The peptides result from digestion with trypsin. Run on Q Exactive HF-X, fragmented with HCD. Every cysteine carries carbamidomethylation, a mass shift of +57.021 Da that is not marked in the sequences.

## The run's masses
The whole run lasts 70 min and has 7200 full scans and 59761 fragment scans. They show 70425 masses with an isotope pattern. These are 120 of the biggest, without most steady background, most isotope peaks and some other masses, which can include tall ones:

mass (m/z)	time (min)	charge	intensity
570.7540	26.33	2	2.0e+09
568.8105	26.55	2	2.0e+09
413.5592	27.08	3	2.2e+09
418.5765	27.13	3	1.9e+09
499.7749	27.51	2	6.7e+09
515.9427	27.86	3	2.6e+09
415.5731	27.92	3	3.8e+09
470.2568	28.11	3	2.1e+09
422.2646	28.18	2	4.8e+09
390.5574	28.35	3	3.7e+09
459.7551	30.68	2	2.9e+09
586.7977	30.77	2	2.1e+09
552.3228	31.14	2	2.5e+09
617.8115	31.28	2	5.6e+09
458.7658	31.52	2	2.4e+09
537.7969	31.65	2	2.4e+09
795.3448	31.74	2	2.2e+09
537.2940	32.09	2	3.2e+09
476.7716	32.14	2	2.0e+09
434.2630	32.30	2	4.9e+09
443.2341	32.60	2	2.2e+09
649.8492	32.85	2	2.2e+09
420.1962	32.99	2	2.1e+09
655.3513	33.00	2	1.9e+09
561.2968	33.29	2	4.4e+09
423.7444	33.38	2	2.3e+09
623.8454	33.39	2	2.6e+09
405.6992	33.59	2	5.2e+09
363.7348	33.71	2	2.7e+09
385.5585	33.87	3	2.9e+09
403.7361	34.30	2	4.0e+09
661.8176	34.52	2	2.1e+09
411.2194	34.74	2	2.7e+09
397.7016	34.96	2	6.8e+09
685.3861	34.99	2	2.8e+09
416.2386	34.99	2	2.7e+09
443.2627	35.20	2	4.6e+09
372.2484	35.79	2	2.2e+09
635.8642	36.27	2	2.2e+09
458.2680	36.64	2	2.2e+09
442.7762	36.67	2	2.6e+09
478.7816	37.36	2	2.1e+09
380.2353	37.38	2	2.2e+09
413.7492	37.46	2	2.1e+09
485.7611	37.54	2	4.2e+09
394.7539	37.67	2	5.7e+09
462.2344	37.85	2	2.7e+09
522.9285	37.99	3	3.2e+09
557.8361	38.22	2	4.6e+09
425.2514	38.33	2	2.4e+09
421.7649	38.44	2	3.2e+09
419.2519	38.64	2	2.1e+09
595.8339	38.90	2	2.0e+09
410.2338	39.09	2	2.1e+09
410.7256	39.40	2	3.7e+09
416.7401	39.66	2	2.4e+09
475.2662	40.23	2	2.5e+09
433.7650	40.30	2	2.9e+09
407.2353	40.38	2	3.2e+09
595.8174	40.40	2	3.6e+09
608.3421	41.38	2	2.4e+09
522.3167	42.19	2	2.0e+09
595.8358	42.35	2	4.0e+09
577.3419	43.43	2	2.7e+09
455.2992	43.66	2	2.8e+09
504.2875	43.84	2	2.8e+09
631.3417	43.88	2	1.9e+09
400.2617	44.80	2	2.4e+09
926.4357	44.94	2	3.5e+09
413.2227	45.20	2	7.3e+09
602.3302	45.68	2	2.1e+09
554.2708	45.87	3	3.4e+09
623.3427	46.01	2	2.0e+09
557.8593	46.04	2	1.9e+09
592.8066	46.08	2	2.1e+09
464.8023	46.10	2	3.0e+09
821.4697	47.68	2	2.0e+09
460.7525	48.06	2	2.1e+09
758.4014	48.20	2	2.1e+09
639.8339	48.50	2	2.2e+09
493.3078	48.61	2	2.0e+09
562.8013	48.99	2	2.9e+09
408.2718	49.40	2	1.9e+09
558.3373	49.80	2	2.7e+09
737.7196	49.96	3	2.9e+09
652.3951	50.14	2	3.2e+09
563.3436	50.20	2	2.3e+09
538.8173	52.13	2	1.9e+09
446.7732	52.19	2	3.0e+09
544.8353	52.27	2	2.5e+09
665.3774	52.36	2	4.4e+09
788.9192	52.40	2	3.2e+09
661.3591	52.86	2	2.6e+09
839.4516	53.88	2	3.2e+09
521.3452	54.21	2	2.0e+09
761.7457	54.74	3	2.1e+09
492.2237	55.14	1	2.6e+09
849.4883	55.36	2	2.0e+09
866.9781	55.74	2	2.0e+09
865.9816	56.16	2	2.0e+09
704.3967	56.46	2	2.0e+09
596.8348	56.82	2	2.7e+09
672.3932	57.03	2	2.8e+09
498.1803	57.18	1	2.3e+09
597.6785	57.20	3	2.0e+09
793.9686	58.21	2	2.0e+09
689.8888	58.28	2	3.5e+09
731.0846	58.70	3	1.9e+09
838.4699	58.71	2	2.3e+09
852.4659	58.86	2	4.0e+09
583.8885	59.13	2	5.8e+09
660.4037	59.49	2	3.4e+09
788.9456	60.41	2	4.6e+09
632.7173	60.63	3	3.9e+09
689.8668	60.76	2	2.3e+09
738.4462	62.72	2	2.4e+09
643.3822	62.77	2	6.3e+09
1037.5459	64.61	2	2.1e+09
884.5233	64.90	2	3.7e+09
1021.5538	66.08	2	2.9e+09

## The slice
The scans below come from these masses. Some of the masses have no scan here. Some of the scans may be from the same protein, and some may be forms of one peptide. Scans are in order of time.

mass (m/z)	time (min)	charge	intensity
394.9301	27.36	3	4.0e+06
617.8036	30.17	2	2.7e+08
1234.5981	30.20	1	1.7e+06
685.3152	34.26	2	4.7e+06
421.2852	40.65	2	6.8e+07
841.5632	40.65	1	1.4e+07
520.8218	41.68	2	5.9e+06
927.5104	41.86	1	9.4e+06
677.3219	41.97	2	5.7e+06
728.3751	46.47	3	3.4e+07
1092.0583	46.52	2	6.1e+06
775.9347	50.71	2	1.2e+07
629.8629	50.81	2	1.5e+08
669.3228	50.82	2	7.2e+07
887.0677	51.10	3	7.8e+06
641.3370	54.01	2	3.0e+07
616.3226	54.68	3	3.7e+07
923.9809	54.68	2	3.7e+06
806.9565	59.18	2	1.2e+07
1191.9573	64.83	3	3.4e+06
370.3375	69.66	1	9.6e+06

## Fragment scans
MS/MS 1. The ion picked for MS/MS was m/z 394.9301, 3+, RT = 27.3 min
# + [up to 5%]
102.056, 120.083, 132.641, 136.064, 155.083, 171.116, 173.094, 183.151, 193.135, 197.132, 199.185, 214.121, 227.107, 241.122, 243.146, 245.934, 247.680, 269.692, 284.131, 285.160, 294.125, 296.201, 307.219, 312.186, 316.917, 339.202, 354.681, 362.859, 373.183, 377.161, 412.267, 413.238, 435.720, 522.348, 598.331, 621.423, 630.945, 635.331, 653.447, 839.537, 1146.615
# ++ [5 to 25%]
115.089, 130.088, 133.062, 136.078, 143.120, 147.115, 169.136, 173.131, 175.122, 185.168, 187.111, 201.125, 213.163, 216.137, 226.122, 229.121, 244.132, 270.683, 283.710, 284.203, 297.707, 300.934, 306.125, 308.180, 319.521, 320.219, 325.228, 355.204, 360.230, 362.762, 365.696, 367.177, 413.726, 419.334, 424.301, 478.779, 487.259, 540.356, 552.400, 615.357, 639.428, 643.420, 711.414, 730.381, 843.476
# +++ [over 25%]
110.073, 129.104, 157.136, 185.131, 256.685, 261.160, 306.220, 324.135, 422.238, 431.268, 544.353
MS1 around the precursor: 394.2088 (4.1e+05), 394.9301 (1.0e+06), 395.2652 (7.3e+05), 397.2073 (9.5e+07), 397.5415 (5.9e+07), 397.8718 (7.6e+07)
ID: SKKPVVLAVNK [confident, 99%]
Protein: GTPase Der (der, A0A1D2JX04)
Marked peaks:
129.104,y1-H2O
431.268,y4
261.160,y2
544.353,y5
360.230,y3
244.132,y2-NH3
147.115,y1
540.356,b5
130.088,y1-NH3
639.428,b6
320.219,b6^2+
643.420,y6
216.137,b2
270.683,b5^2+
284.203,int(VLA)
424.301,int(KPVV)
325.228,int(KPV)
839.537,y8
522.348,b5-H2O
296.201,int(PVV)
621.423,b6-H2O
285.160,int(AVN)

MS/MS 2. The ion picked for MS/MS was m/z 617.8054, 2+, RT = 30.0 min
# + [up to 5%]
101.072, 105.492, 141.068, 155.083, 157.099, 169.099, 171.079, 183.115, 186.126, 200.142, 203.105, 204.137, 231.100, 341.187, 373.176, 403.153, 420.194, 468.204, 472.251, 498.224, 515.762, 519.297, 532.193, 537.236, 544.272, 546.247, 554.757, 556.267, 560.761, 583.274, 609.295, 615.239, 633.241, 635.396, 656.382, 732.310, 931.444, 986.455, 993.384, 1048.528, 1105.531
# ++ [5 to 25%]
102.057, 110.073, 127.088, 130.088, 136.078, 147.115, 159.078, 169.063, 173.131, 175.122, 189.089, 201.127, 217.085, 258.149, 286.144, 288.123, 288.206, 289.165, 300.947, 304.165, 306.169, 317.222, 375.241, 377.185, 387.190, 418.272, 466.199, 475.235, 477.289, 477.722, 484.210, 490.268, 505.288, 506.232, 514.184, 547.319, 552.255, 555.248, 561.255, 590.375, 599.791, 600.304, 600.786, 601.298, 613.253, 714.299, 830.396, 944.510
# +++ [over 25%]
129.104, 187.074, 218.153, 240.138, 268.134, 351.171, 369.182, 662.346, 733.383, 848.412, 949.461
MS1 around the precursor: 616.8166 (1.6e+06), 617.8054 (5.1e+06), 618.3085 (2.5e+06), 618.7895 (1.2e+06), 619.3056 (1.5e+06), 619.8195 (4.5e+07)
ID: EGVTDADETVAK [confident, 99%]
Protein: GTPase Der (der, A0A1D2JX04)
Marked peaks:
949.461,y9
187.074,b2
848.412,y8
733.383,y7
129.104,y1-H2O
662.346,y6
369.182,b4-H2O
218.153,y2
268.134,b3-H2O
147.115,y1
169.063,b2-H2O
547.319,y5
286.144,b3
217.085,int(TD)
201.127,y2-NH3
418.272,y4
258.149,a3
317.222,y3
484.210,b5-H2O
130.088,y1-NH3
475.235,y9^2+
102.057,a1
189.089,int(TD-CO)
387.190,b4
555.248,b6-H2O
288.123,int(TDA)
830.396,y8-H2O
159.078,a2
403.153,int(TDAD)
544.272,y11-H2O^2+
1048.528,y10
931.444,y9-H2O
609.295,parent-NH3^2+
231.100,int(ET)
157.099,int(GV)
203.105,int(ET-CO)
200.142,y2-H2O
373.176,int(GVTD)
515.762,y10-H2O^2+

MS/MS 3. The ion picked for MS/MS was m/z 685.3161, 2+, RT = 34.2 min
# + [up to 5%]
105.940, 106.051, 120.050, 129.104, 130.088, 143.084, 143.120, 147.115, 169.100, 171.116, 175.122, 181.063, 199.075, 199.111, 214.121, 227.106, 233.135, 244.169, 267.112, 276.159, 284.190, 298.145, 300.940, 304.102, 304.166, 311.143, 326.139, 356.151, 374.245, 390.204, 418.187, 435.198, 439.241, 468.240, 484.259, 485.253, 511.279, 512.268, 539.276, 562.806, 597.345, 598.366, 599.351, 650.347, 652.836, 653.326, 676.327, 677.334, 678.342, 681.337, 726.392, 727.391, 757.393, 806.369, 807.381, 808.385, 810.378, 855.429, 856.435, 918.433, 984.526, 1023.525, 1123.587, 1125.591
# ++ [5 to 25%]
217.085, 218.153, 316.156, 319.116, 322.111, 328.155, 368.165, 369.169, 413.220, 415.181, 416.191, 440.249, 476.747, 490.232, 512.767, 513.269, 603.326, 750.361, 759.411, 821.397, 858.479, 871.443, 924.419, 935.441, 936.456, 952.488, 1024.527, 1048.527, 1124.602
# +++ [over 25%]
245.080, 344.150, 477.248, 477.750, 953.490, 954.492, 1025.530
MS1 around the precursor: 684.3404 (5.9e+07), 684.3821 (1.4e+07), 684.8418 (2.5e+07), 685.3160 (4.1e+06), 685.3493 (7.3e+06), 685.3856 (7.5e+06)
ID: SSM(+15.99)INAM(+15.99)LGEER [probable, 90%]
Protein: GTPase Der (der, A0A1D2JX04)
Marked peaks:
935.441,y8
322.111,b3
490.232,y4
821.397,y7
1048.527,y9
871.443,y8-CH4SO
750.361,y6
304.166,y2
984.526,y9-CH4SO
304.102,b3-H2O
757.393,y7-CH4SO
175.122,y1
435.198,b4
Apparently also in the isolation window: DEVAPEELAHEK/2 at m/z 683.84, with y1 147.115, b2 245.080, y2 276.159, b3 344.150, y3 413.220, y4 484.259, y5 597.345, y6 726.392, y7 855.429, y8 952.488, y9 1023.525

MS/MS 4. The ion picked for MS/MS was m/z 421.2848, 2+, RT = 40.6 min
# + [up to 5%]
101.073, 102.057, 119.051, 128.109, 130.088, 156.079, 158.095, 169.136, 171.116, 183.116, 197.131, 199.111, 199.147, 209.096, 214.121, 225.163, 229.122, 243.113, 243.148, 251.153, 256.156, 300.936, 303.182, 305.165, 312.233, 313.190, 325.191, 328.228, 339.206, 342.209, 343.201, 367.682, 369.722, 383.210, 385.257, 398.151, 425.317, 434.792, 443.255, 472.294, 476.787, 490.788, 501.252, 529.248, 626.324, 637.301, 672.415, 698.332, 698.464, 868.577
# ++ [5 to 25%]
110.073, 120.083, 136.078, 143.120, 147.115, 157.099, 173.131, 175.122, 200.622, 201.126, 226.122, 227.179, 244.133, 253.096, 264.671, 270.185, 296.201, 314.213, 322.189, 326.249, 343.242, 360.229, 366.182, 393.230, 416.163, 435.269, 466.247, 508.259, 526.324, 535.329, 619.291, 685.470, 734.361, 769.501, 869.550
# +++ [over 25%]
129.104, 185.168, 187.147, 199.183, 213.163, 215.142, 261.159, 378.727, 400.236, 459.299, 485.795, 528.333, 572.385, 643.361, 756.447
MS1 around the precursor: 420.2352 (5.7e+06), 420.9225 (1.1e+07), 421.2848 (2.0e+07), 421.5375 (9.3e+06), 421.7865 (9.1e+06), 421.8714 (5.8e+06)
ID: GVIIVVNK [confident, 99%]
Protein: GTPase Der (der, A0A1D2JX04)
Marked peaks:
129.104,a2
459.299,y4
572.385,y5
261.159,y2
360.229,y3
685.470,y6
157.099,b2
244.133,y2-NH3
270.185,b3
326.249,int(VII)
147.115,y1
343.242,y6^2+
243.148,y2-H2O
313.190,int(VVN)
130.088,y1-NH3
343.201,y3-NH3
425.317,int(VIIV)
312.233,int(IVV)
Apparently also in the isolation window: YDHLPEDAFR/3 at m/z 421.54, with y1 175.122, y2 322.189, y3 393.230, b3 416.163, y4 508.259, b4 529.248, y5 637.301, y6 734.361

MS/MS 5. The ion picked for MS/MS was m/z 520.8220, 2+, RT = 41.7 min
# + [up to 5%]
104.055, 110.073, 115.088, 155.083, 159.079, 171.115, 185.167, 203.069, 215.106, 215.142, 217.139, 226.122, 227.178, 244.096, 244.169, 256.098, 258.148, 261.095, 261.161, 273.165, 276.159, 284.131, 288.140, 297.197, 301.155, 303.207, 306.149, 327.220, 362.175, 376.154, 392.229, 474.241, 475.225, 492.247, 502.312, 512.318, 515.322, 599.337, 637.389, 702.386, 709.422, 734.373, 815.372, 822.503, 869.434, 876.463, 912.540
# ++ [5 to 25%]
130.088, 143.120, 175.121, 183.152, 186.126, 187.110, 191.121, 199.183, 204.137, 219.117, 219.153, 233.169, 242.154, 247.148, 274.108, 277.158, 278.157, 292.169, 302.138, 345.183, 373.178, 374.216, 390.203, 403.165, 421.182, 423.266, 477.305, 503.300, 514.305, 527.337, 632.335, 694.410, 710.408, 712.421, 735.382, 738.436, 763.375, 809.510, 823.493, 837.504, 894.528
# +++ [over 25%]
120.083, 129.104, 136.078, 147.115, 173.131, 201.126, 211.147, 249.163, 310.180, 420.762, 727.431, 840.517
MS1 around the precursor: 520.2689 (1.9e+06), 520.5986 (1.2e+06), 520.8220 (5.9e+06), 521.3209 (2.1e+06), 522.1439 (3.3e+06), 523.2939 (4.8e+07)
ID: SLIGRPNVGK [probable, 90%] or SIIGRPNVGK [unlikely, 5%]
Protein: GTPase Der (der, A0A1D2JX04)
Marked peaks (top candidate):
173.131,a2
840.517,y8
129.104,y1-H2O
727.431,y7
201.126,b2
420.762,y8^2+
147.115,y1
204.137,y2
130.088,y1-NH3
809.510,a8
894.528,b9
477.305,y9^2+
738.436,b7
837.504,b8
186.126,y2-H2O
710.408,y7-NH3
514.305,y5
527.337,b5
823.493,y8-NH3
187.110,y2-NH3
303.207,y3
327.220,int(IGR)

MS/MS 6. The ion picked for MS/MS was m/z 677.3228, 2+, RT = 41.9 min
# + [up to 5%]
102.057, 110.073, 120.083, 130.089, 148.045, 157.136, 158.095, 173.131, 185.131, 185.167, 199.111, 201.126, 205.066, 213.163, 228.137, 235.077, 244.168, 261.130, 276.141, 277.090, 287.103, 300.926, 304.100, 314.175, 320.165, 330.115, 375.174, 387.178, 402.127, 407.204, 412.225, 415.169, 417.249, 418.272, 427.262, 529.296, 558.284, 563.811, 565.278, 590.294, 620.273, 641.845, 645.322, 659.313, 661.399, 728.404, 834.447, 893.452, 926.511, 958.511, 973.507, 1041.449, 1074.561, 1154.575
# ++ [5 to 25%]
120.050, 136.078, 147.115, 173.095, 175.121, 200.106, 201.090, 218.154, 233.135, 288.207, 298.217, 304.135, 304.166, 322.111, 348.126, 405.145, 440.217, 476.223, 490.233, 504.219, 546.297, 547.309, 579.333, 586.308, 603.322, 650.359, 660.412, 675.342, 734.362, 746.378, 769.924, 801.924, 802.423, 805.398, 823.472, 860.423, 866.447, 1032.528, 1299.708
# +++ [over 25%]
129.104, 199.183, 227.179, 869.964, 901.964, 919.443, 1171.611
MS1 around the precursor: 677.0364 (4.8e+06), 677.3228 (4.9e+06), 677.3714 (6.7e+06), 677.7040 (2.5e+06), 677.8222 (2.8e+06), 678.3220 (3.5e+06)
Against scan 3, this peptide measures about 15.99 Da lighter. The peaks in common include scan 3's b3, y1, y2 and y4. Moved by the same mass: scan 3's y6 to 734.362, y7 to 805.398, y8 to 919.443, y9 to 1032.528.
ID: SSM(+15.99)INAMLGEER [confident, 99%]
Protein: GTPase Der (der, A0A1D2JX04)
Marked peaks:
919.443,y8
175.121,y1
805.398,y7
322.111,b3
1032.528,y9
490.233,y4
734.362,y6
603.322,y5
304.166,y2
304.100,b3-H2O
158.095,y1-NH3
645.322,parent-CH4SO^2+
102.057,immonium E

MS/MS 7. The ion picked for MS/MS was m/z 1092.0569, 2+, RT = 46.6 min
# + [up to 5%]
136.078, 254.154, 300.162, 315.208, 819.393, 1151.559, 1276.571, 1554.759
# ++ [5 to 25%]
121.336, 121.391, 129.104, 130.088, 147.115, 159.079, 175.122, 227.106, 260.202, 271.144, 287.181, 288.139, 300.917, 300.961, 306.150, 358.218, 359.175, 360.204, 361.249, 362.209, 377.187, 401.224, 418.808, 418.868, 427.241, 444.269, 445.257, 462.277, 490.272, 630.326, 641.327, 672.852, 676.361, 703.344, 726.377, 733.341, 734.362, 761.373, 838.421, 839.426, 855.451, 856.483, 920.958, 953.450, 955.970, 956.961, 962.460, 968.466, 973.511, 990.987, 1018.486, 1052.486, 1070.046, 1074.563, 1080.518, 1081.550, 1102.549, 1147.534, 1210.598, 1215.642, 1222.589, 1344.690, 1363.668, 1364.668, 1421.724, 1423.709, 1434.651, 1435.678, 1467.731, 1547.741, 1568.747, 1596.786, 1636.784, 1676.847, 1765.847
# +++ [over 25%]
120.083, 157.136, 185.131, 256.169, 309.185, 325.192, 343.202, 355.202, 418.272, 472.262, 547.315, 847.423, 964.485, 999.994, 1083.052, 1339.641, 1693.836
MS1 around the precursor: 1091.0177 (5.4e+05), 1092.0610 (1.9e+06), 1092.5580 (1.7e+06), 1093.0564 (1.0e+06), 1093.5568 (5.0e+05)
ID: AIASFPEKEEIEYEEGTIK [confident, 99%]
Protein: GTPase Der (der, A0A1D2JX04)
Marked peaks:
1693.836,y14
847.423,y14^2+
325.192,b4-H2O
999.994,y17^2+
185.131,b2
1083.052,parent-H2O^2+
472.262,b5-H2O
120.083,immonium F
256.169,b3
418.272,y4
355.202,int(PEK)
343.202,b4
1339.641,y11
157.136,a2
547.315,y5
839.426,y7
920.958,y15^2+
968.466,y8
147.115,y1
462.277,a5
1081.550,y9
260.202,y2
288.139,int(ASF-H2O)
1210.598,y10
1344.690,b12
490.272,b5
1215.642,b11
676.361,y6
129.104,y1-H2O
1467.731,y12
1636.784,b14
227.106,int(PE)
130.088,y1-NH3
838.421,y14-H2O^2+
973.511,b9
361.249,y3
953.450,b17-H2O^2+
726.377,int(PEKEEI)
306.150,int(ASF)
1102.549,b10
1074.563,a10
990.987,y17-H2O^2+
159.079,int(AS)
962.460,b17^2+
1596.786,y13
672.852,b12^2+
1765.847,b15
955.970,y16-NH3^2+
136.078,immonium Y
315.208,a4

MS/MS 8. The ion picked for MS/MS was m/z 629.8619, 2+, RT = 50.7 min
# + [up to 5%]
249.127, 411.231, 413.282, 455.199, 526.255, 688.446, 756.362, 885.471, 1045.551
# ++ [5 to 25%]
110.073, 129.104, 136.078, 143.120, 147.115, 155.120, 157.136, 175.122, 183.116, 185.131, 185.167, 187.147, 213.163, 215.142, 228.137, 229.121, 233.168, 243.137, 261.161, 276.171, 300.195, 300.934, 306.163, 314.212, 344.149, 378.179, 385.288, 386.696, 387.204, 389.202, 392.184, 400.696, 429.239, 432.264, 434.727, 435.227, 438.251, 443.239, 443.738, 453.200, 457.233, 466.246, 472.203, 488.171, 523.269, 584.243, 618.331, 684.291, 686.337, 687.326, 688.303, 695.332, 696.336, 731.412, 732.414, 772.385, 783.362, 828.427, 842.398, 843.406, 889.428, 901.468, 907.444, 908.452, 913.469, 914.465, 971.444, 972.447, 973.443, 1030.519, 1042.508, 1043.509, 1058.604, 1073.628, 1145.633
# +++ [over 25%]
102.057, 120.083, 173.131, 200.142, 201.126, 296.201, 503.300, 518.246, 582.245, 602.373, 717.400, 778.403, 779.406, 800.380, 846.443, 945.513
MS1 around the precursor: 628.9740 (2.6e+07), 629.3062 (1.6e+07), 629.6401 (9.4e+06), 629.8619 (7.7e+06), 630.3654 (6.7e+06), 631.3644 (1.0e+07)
ID: ISIVEDVAGVTR [confident, 99%]
Protein: GTPase Der (der, A0A1D2JX04)
Marked peaks:
846.443,y8
945.513,y9
296.201,b3-H2O
717.400,y7
201.126,b2
503.300,y5
602.373,y6
102.057,immonium E
173.131,a2
175.122,y1
1145.633,y11
432.264,y4
1058.604,y10
314.212,b3
228.137,int(VAG)
276.171,y2
183.116,b2-H2O
300.195,int(SIV)
429.239,int(SIVE)
344.149,int(VED)
828.427,y8-H2O
457.233,int(IVED)
385.288,a4
413.282,b4

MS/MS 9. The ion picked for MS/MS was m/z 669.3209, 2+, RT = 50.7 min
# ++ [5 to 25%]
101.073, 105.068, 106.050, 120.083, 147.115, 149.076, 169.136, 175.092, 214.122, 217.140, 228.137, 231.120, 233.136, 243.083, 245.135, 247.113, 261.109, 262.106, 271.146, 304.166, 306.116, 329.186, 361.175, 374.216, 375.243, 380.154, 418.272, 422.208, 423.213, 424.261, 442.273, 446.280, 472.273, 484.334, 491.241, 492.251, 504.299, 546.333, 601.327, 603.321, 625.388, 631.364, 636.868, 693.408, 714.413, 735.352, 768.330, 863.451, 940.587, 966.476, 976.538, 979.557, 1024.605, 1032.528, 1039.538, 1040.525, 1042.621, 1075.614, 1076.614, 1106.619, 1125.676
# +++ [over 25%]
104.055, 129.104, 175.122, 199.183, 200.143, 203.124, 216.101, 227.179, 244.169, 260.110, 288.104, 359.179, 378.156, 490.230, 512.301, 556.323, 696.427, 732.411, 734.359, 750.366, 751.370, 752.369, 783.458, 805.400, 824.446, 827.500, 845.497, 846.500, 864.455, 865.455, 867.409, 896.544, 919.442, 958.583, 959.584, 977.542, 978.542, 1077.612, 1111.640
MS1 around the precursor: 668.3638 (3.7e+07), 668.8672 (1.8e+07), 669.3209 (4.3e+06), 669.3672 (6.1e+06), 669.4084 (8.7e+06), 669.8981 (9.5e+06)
Against scan 6, the neutral mass is about 16.00 Da lighter. Shared peaks include that scan's y1, y2, y4, y5, y6, y7, y8 and y9. Shifted by that mass: scan 6's b3 to 306.116.
ID: SSMINAMLGEER [probable, 90%]
Protein: GTPase Der (der, A0A1D2JX04)
Marked peaks:
104.055,immonium M
919.442,y8
175.122,y1
734.359,y6
288.104,b3-H2O
490.230,y4
805.400,y7
603.321,y5
1032.528,y9
306.116,b3
304.166,y2
Apparently also in the isolation window: MVM(+15.99)LLTNAASIR/2 at m/z 668.37, with b2 231.120, y3 375.243, b3 378.156, y4 446.280, b4 491.241, y6 631.364, y7 732.411, y8 845.497, y9 958.583

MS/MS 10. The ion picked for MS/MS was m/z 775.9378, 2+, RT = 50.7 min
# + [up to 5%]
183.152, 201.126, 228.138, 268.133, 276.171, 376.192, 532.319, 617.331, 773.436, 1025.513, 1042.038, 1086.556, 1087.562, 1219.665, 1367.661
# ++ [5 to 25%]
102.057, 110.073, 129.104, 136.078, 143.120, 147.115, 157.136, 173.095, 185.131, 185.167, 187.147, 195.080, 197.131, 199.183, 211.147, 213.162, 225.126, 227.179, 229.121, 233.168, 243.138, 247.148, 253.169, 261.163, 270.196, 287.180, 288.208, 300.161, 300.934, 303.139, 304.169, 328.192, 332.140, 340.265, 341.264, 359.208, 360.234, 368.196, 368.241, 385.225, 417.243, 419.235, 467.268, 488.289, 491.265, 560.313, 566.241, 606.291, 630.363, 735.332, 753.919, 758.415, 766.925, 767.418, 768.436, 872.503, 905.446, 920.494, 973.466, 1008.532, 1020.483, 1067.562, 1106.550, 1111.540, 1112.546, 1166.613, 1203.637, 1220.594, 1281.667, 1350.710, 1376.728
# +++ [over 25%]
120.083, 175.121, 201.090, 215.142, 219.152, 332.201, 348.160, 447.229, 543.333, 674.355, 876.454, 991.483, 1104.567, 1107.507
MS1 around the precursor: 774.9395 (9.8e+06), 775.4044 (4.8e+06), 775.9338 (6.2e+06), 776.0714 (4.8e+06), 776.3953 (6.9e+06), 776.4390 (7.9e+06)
ID: IRDVFTFEGTPIR [probable, 90%]
Protein: GTPase Der (der, A0A1D2JX04)
Marked peaks:
120.083,immonium F
175.121,y1
543.333,y5
253.169,b2-NH3
767.418,parent-NH3^2+
1166.613,b10
766.925,parent-H2O^2+
1281.667,y11
1008.532,b8
1067.562,y9
288.208,y2
920.494,y8
270.196,b2
385.225,b3
1376.728,b12
368.196,b3-NH3
102.057,immonium E
467.268,b4-NH3
Apparently also in the isolation window: AEFVIDTTGEALER/2 at m/z 775.90, with b2 201.090, b3 348.160, b4 447.229, y4 488.289, b5 560.313, y5 617.331, y6 674.355, y8 876.454, y9 991.483, y10 1104.567, y11 1203.637, y12 1350.710

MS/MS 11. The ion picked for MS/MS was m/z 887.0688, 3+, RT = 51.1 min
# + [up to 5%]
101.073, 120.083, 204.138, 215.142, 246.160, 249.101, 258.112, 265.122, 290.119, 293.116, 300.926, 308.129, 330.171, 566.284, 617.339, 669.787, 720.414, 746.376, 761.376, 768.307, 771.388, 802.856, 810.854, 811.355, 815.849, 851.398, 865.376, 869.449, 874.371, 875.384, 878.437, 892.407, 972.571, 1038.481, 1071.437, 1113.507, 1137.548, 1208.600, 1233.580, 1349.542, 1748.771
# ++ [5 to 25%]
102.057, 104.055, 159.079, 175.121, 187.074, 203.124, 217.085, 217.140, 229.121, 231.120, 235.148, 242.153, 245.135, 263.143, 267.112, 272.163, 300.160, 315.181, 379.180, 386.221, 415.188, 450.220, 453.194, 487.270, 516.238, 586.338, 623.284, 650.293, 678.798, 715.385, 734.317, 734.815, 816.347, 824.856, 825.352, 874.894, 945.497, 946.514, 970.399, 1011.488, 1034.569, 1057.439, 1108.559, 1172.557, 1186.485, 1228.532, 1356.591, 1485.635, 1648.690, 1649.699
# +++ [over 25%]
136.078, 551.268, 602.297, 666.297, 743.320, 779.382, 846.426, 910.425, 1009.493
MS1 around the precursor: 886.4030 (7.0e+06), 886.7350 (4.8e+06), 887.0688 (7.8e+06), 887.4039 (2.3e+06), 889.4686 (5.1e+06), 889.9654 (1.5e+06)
ID: DAIDTPHTFDDQEYVMIDTAGM(+15.99)R picked at isotope +2 [confident, 99%]
Protein: GTPase Der (der, A0A1D2JX04)
Marked peaks:
136.078,immonium Y
910.425,y8
666.297,y6
779.382,y7
846.426,y8-CH4SO
602.297,y6-CH4SO
743.320,b13^2+
551.268,y5
1009.493,y9
1485.635,b13
715.385,y7-CH4SO
187.074,b2
379.180,y3
300.160,b3
945.497,y9-CH4SO
450.220,y4
487.270,y5-CH4SO
825.352,b14^2+ isotope
217.140,int(MI-CO)
235.148,int(YV-CO)
159.079,a2
175.121,y1
1172.557,y10
824.856,b14^2+
734.815,b13-H2O^2+ isotope
516.238,b5
415.188,b4
263.143,int(YV)
1228.532,b11
315.181,y3-CH4SO
1356.591,b12
678.798,b12^2+
102.057,immonium E
1649.699,b14 isotope
734.317,b13-H2O^2+
203.124,int(VM-CO)
1108.559,y10-CH4SO
104.055,immonium M
217.085,int(DT)
231.120,int(VM)
1648.690,b14
272.163,a3
229.121,int(ID)
386.221,y4-CH4SO
816.347,b14-NH3^2+
245.135,int(MI)
265.122,int(EY-CO)
1113.507,b10
258.112,int(QE)
101.073,immonium Q
293.116,int(EY)
865.376,b15-H2O^2+
851.398,b8
761.376,y7-H2O
330.171,int(IDT)
669.787,b12-H2O^2+
892.407,y8-H2O
120.083,immonium F
815.849,b14-H2O^2+

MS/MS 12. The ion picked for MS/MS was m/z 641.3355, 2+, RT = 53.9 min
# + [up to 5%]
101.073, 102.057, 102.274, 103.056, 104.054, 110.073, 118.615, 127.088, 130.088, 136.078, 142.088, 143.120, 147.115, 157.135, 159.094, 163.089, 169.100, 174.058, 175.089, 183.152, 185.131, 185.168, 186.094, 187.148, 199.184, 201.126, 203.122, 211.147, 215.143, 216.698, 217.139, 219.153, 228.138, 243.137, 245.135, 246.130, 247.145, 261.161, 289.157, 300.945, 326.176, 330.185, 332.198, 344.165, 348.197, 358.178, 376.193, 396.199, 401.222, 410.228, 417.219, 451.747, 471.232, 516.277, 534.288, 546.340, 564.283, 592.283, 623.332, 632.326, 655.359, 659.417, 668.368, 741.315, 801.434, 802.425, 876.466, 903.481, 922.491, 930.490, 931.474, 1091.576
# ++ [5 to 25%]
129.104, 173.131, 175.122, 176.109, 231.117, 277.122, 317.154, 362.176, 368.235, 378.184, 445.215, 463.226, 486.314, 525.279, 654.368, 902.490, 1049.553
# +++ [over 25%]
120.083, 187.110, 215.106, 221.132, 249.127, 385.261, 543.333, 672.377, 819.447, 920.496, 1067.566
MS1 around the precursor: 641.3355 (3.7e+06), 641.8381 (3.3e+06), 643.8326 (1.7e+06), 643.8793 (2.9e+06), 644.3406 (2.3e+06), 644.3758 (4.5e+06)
Compared with scan 10, the neutral mass is about 269.20 Da lighter. Recurring here: scan 10's y1, y5, y8 and y9.
ID: DVFTFEGTPIR [confident, 99%]
Protein: GTPase Der (der, A0A1D2JX04)
Marked peaks:
120.083,immonium F
187.110,a2
819.447,y7
543.333,y5
920.496,y8
215.106,b2
672.377,y6
1067.566,y9
249.127,int(FT)
221.132,int(FT-CO)
385.261,y3
362.176,b3
445.215,b4-H2O
175.122,y1
525.279,y9-H2O^2+
231.117,int(FT-H2O)
463.226,b4
486.314,y4
378.184,int(FTF-H2O)
368.235,y3-NH3
1049.553,y9-H2O
654.368,y6-H2O
277.122,int(FE)
902.490,y8-H2O
592.283,b5-H2O
410.228,y7^2+
801.434,y7-H2O
102.057,immonium E
632.326,parent-H2O^2+
183.152,int(PI-CO)
401.222,y7-H2O^2+
802.425,y7-NH3
344.165,b3-H2O
211.147,int(PI)
534.288,y9^2+
348.197,int(VFT)
396.199,int(FTF)
330.185,int(VFT-H2O)
247.145,int(VF)
451.747,y8-H2O^2+
219.153,int(VF-CO)

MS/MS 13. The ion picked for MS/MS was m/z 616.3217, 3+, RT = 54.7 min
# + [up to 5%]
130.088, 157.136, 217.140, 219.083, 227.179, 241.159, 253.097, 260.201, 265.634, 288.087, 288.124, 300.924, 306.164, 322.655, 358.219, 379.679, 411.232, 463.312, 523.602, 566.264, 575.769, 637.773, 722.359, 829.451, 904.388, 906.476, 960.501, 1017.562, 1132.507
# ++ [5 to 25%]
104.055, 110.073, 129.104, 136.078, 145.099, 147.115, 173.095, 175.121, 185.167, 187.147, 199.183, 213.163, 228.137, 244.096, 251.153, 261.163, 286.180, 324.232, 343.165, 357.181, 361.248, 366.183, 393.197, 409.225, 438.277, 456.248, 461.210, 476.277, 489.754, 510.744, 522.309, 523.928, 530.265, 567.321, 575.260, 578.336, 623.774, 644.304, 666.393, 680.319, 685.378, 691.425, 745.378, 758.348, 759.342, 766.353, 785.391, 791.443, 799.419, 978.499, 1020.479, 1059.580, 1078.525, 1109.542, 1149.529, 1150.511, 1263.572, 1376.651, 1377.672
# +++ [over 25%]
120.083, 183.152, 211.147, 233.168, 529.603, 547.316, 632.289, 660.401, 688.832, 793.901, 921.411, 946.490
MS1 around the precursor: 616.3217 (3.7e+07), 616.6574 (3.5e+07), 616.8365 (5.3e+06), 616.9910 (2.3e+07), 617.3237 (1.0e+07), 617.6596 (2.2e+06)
ID: LFPIINEVYNNHSMR [confident, 99%]
Protein: GTPase Der (der, A0A1D2JX04)
Marked peaks:
183.152,int(PI-CO)
233.168,a2
211.147,int(PI)
120.083,immonium F
688.832,y11^2+
529.603,y13^3+
921.411,y7
793.901,y13^2+
632.289,y10^2+
261.163,b2
1020.479,y8
758.348,y6
393.197,y3
357.181,int(INE)
1263.572,y10
104.055,immonium M
745.378,y12^2+
567.321,int(PIINE)
175.121,y1
680.319,y11-NH3^2+
244.096,int(NE)
324.232,int(PII)
510.744,y8^2+
1376.651,y11
1149.529,y9
228.137,int(IN)
623.774,y10-NH3^2+
785.391,y13-NH3^2+
343.165,int(NEV)
136.078,immonium Y
644.304,y5
461.210,y7^2+
666.393,int(PIINEV)
199.183,int(II-CO)
438.277,int(PIIN)
110.073,immonium H
456.248,int(INEV)
306.164,y2
566.264,y9-H2O^2+
904.388,y7-NH3
227.179,int(II)
219.083,int(SM)
265.634,y4^2+
358.219,b3
379.679,y6^2+
322.655,y5^2+
1132.507,y9-NH3
Apparently also in the isolation window: TAIFNYLYAR/2 at m/z 616.33, with b2 173.095, b3 286.180, y3 409.225, y4 522.309, y5 685.378, y6 799.419, y7 946.490, y8 1059.580

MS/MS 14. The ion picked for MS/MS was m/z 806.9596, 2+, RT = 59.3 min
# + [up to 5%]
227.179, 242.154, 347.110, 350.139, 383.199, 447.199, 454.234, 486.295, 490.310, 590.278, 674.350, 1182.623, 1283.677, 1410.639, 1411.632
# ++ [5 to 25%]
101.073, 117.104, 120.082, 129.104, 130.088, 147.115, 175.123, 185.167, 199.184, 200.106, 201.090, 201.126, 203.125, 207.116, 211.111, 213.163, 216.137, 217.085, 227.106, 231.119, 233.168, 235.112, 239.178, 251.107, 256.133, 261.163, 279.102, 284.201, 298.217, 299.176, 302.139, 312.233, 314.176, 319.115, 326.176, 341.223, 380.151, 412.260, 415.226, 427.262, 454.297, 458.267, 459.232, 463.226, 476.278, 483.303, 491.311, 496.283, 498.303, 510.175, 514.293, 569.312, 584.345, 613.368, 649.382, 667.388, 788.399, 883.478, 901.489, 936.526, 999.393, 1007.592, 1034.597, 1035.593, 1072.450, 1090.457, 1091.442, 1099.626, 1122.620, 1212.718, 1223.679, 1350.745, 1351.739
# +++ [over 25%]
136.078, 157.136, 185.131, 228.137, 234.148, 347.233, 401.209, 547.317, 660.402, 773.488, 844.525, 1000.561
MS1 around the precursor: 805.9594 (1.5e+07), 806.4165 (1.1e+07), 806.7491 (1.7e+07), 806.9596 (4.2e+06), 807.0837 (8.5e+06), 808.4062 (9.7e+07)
ID: SDVVLVVINAEEGIR [probable, 90%]
Protein: GTPase Der (der, A0A1D2JX04)
Marked peaks:
1000.561,y9
401.209,b4
302.139,b3
514.293,b5
901.489,y8
1099.626,y10
788.399,y7
1122.620,b11-NH3
1212.718,y11
613.368,b6
883.478,y8-H2O
496.283,b5-H2O
175.123,y1
674.350,y6
486.295,a5
383.199,b4-H2O

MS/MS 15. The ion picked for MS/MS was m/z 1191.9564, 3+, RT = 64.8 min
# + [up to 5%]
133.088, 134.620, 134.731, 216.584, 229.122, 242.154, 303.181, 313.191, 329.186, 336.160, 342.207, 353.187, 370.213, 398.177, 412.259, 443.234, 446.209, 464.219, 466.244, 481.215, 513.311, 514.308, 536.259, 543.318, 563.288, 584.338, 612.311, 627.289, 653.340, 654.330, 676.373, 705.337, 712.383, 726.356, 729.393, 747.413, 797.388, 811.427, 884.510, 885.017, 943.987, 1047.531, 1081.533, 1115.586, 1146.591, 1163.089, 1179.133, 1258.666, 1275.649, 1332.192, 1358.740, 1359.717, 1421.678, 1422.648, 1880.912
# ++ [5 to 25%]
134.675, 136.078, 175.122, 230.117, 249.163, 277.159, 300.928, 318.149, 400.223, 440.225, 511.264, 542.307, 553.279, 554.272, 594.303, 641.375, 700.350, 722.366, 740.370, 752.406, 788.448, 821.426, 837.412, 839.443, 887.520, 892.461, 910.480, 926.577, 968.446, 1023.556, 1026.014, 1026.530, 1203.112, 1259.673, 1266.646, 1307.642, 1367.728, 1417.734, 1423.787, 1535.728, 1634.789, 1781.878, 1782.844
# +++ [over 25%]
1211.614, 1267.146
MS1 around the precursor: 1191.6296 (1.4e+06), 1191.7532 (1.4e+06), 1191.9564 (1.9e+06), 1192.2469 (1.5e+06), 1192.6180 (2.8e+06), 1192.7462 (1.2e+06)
ID: IYYATQVAIQPPTFVVFVNNPELMHFSYQR picked at isotope +1 [confident, 99%]
Protein: GTPase Der (der, A0A1D2JX04)
Marked peaks:
1211.614,y20^2+
1267.146,y21-NH3^2+
277.159,b2
1307.642,y10
839.443,b7
910.480,b8
837.412,y6
641.375,int(PPTFVV)
440.225,b3
1266.646,y21-H2O^2+
542.307,int(PPTFV)
740.370,b6
136.078,immonium Y
1535.728,y12
700.350,y5
722.366,b6-H2O
1367.728,y23^2+
249.163,a2
821.426,b7-H2O
511.264,b4
400.223,int(ATQV)
175.122,y1
553.279,y4
1203.112,y20-NH3^2+
968.446,y7
892.461,b8-H2O
594.303,b5-H2O
230.117,int(TQ)
1781.878,y14
1023.556,b9
1634.789,y13
318.149,int(YAT-H2O)
1275.649,y21^2+
1332.192,y22^2+
1081.533,y8
536.259,y4-NH3
443.234,int(PPTF)
242.154,int(IQ)
1163.089,y19^2+
612.311,b5
1880.912,y15
398.177,int(YYA)
303.181,y2
313.191,int(AIQ)
412.259,int(QVAI)
329.186,int(TQV)
1421.678,y11
464.219,int(YATQ)
654.330,y10^2+
466.244,y3
336.160,int(YAT)

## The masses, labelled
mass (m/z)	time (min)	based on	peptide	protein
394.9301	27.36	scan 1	SKKPVVLAVNK	der
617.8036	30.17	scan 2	EGVTDADETVAK	der
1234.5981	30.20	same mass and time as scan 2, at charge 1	EGVTDADETVAK	der
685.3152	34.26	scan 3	SSM(+15.99)INAM(+15.99)LGEER	der
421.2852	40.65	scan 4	GVIIVVNK	der
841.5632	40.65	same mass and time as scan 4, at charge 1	GVIIVVNK	der
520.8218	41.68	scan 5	SLIGRPNVGK	der
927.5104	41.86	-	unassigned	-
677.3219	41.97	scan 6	SSM(+15.99)INAMLGEER	der
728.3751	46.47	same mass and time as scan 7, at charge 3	AIASFPEKEEIEYEEGTIK	der
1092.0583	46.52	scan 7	AIASFPEKEEIEYEEGTIK	der
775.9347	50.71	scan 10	IRDVFTFEGTPIR	der
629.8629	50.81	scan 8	ISIVEDVAGVTR	der
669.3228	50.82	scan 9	SSMINAMLGEER	der
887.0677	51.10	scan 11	DAIDTPHTFDDQEYVMIDTAGM(+15.99)R picked at isotope +2	der
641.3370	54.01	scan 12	DVFTFEGTPIR	der
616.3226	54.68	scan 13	LFPIINEVYNNHSMR	der
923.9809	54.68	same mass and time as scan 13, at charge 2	LFPIINEVYNNHSMR	der
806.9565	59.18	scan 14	SDVVLVVINAEEGIR	der
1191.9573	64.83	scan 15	IYYATQVAIQPPTFVVFVNNPELMHFSYQR picked at isotope +1	der
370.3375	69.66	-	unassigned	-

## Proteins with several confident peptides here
- Scans 1, 2, 3, 4, 5, 6, 7, 8, 9, 10, 11, 12, 13, 14 and 15: 13 peptides of GTPase Der (der, A0A1D2JX04). These scans cover residues 28-39, 94-105, 110-120, 159-177, 179-200, 212-234, 258-272, 288-295, 339-353, 382-411 and 417-429 of its 436 residues.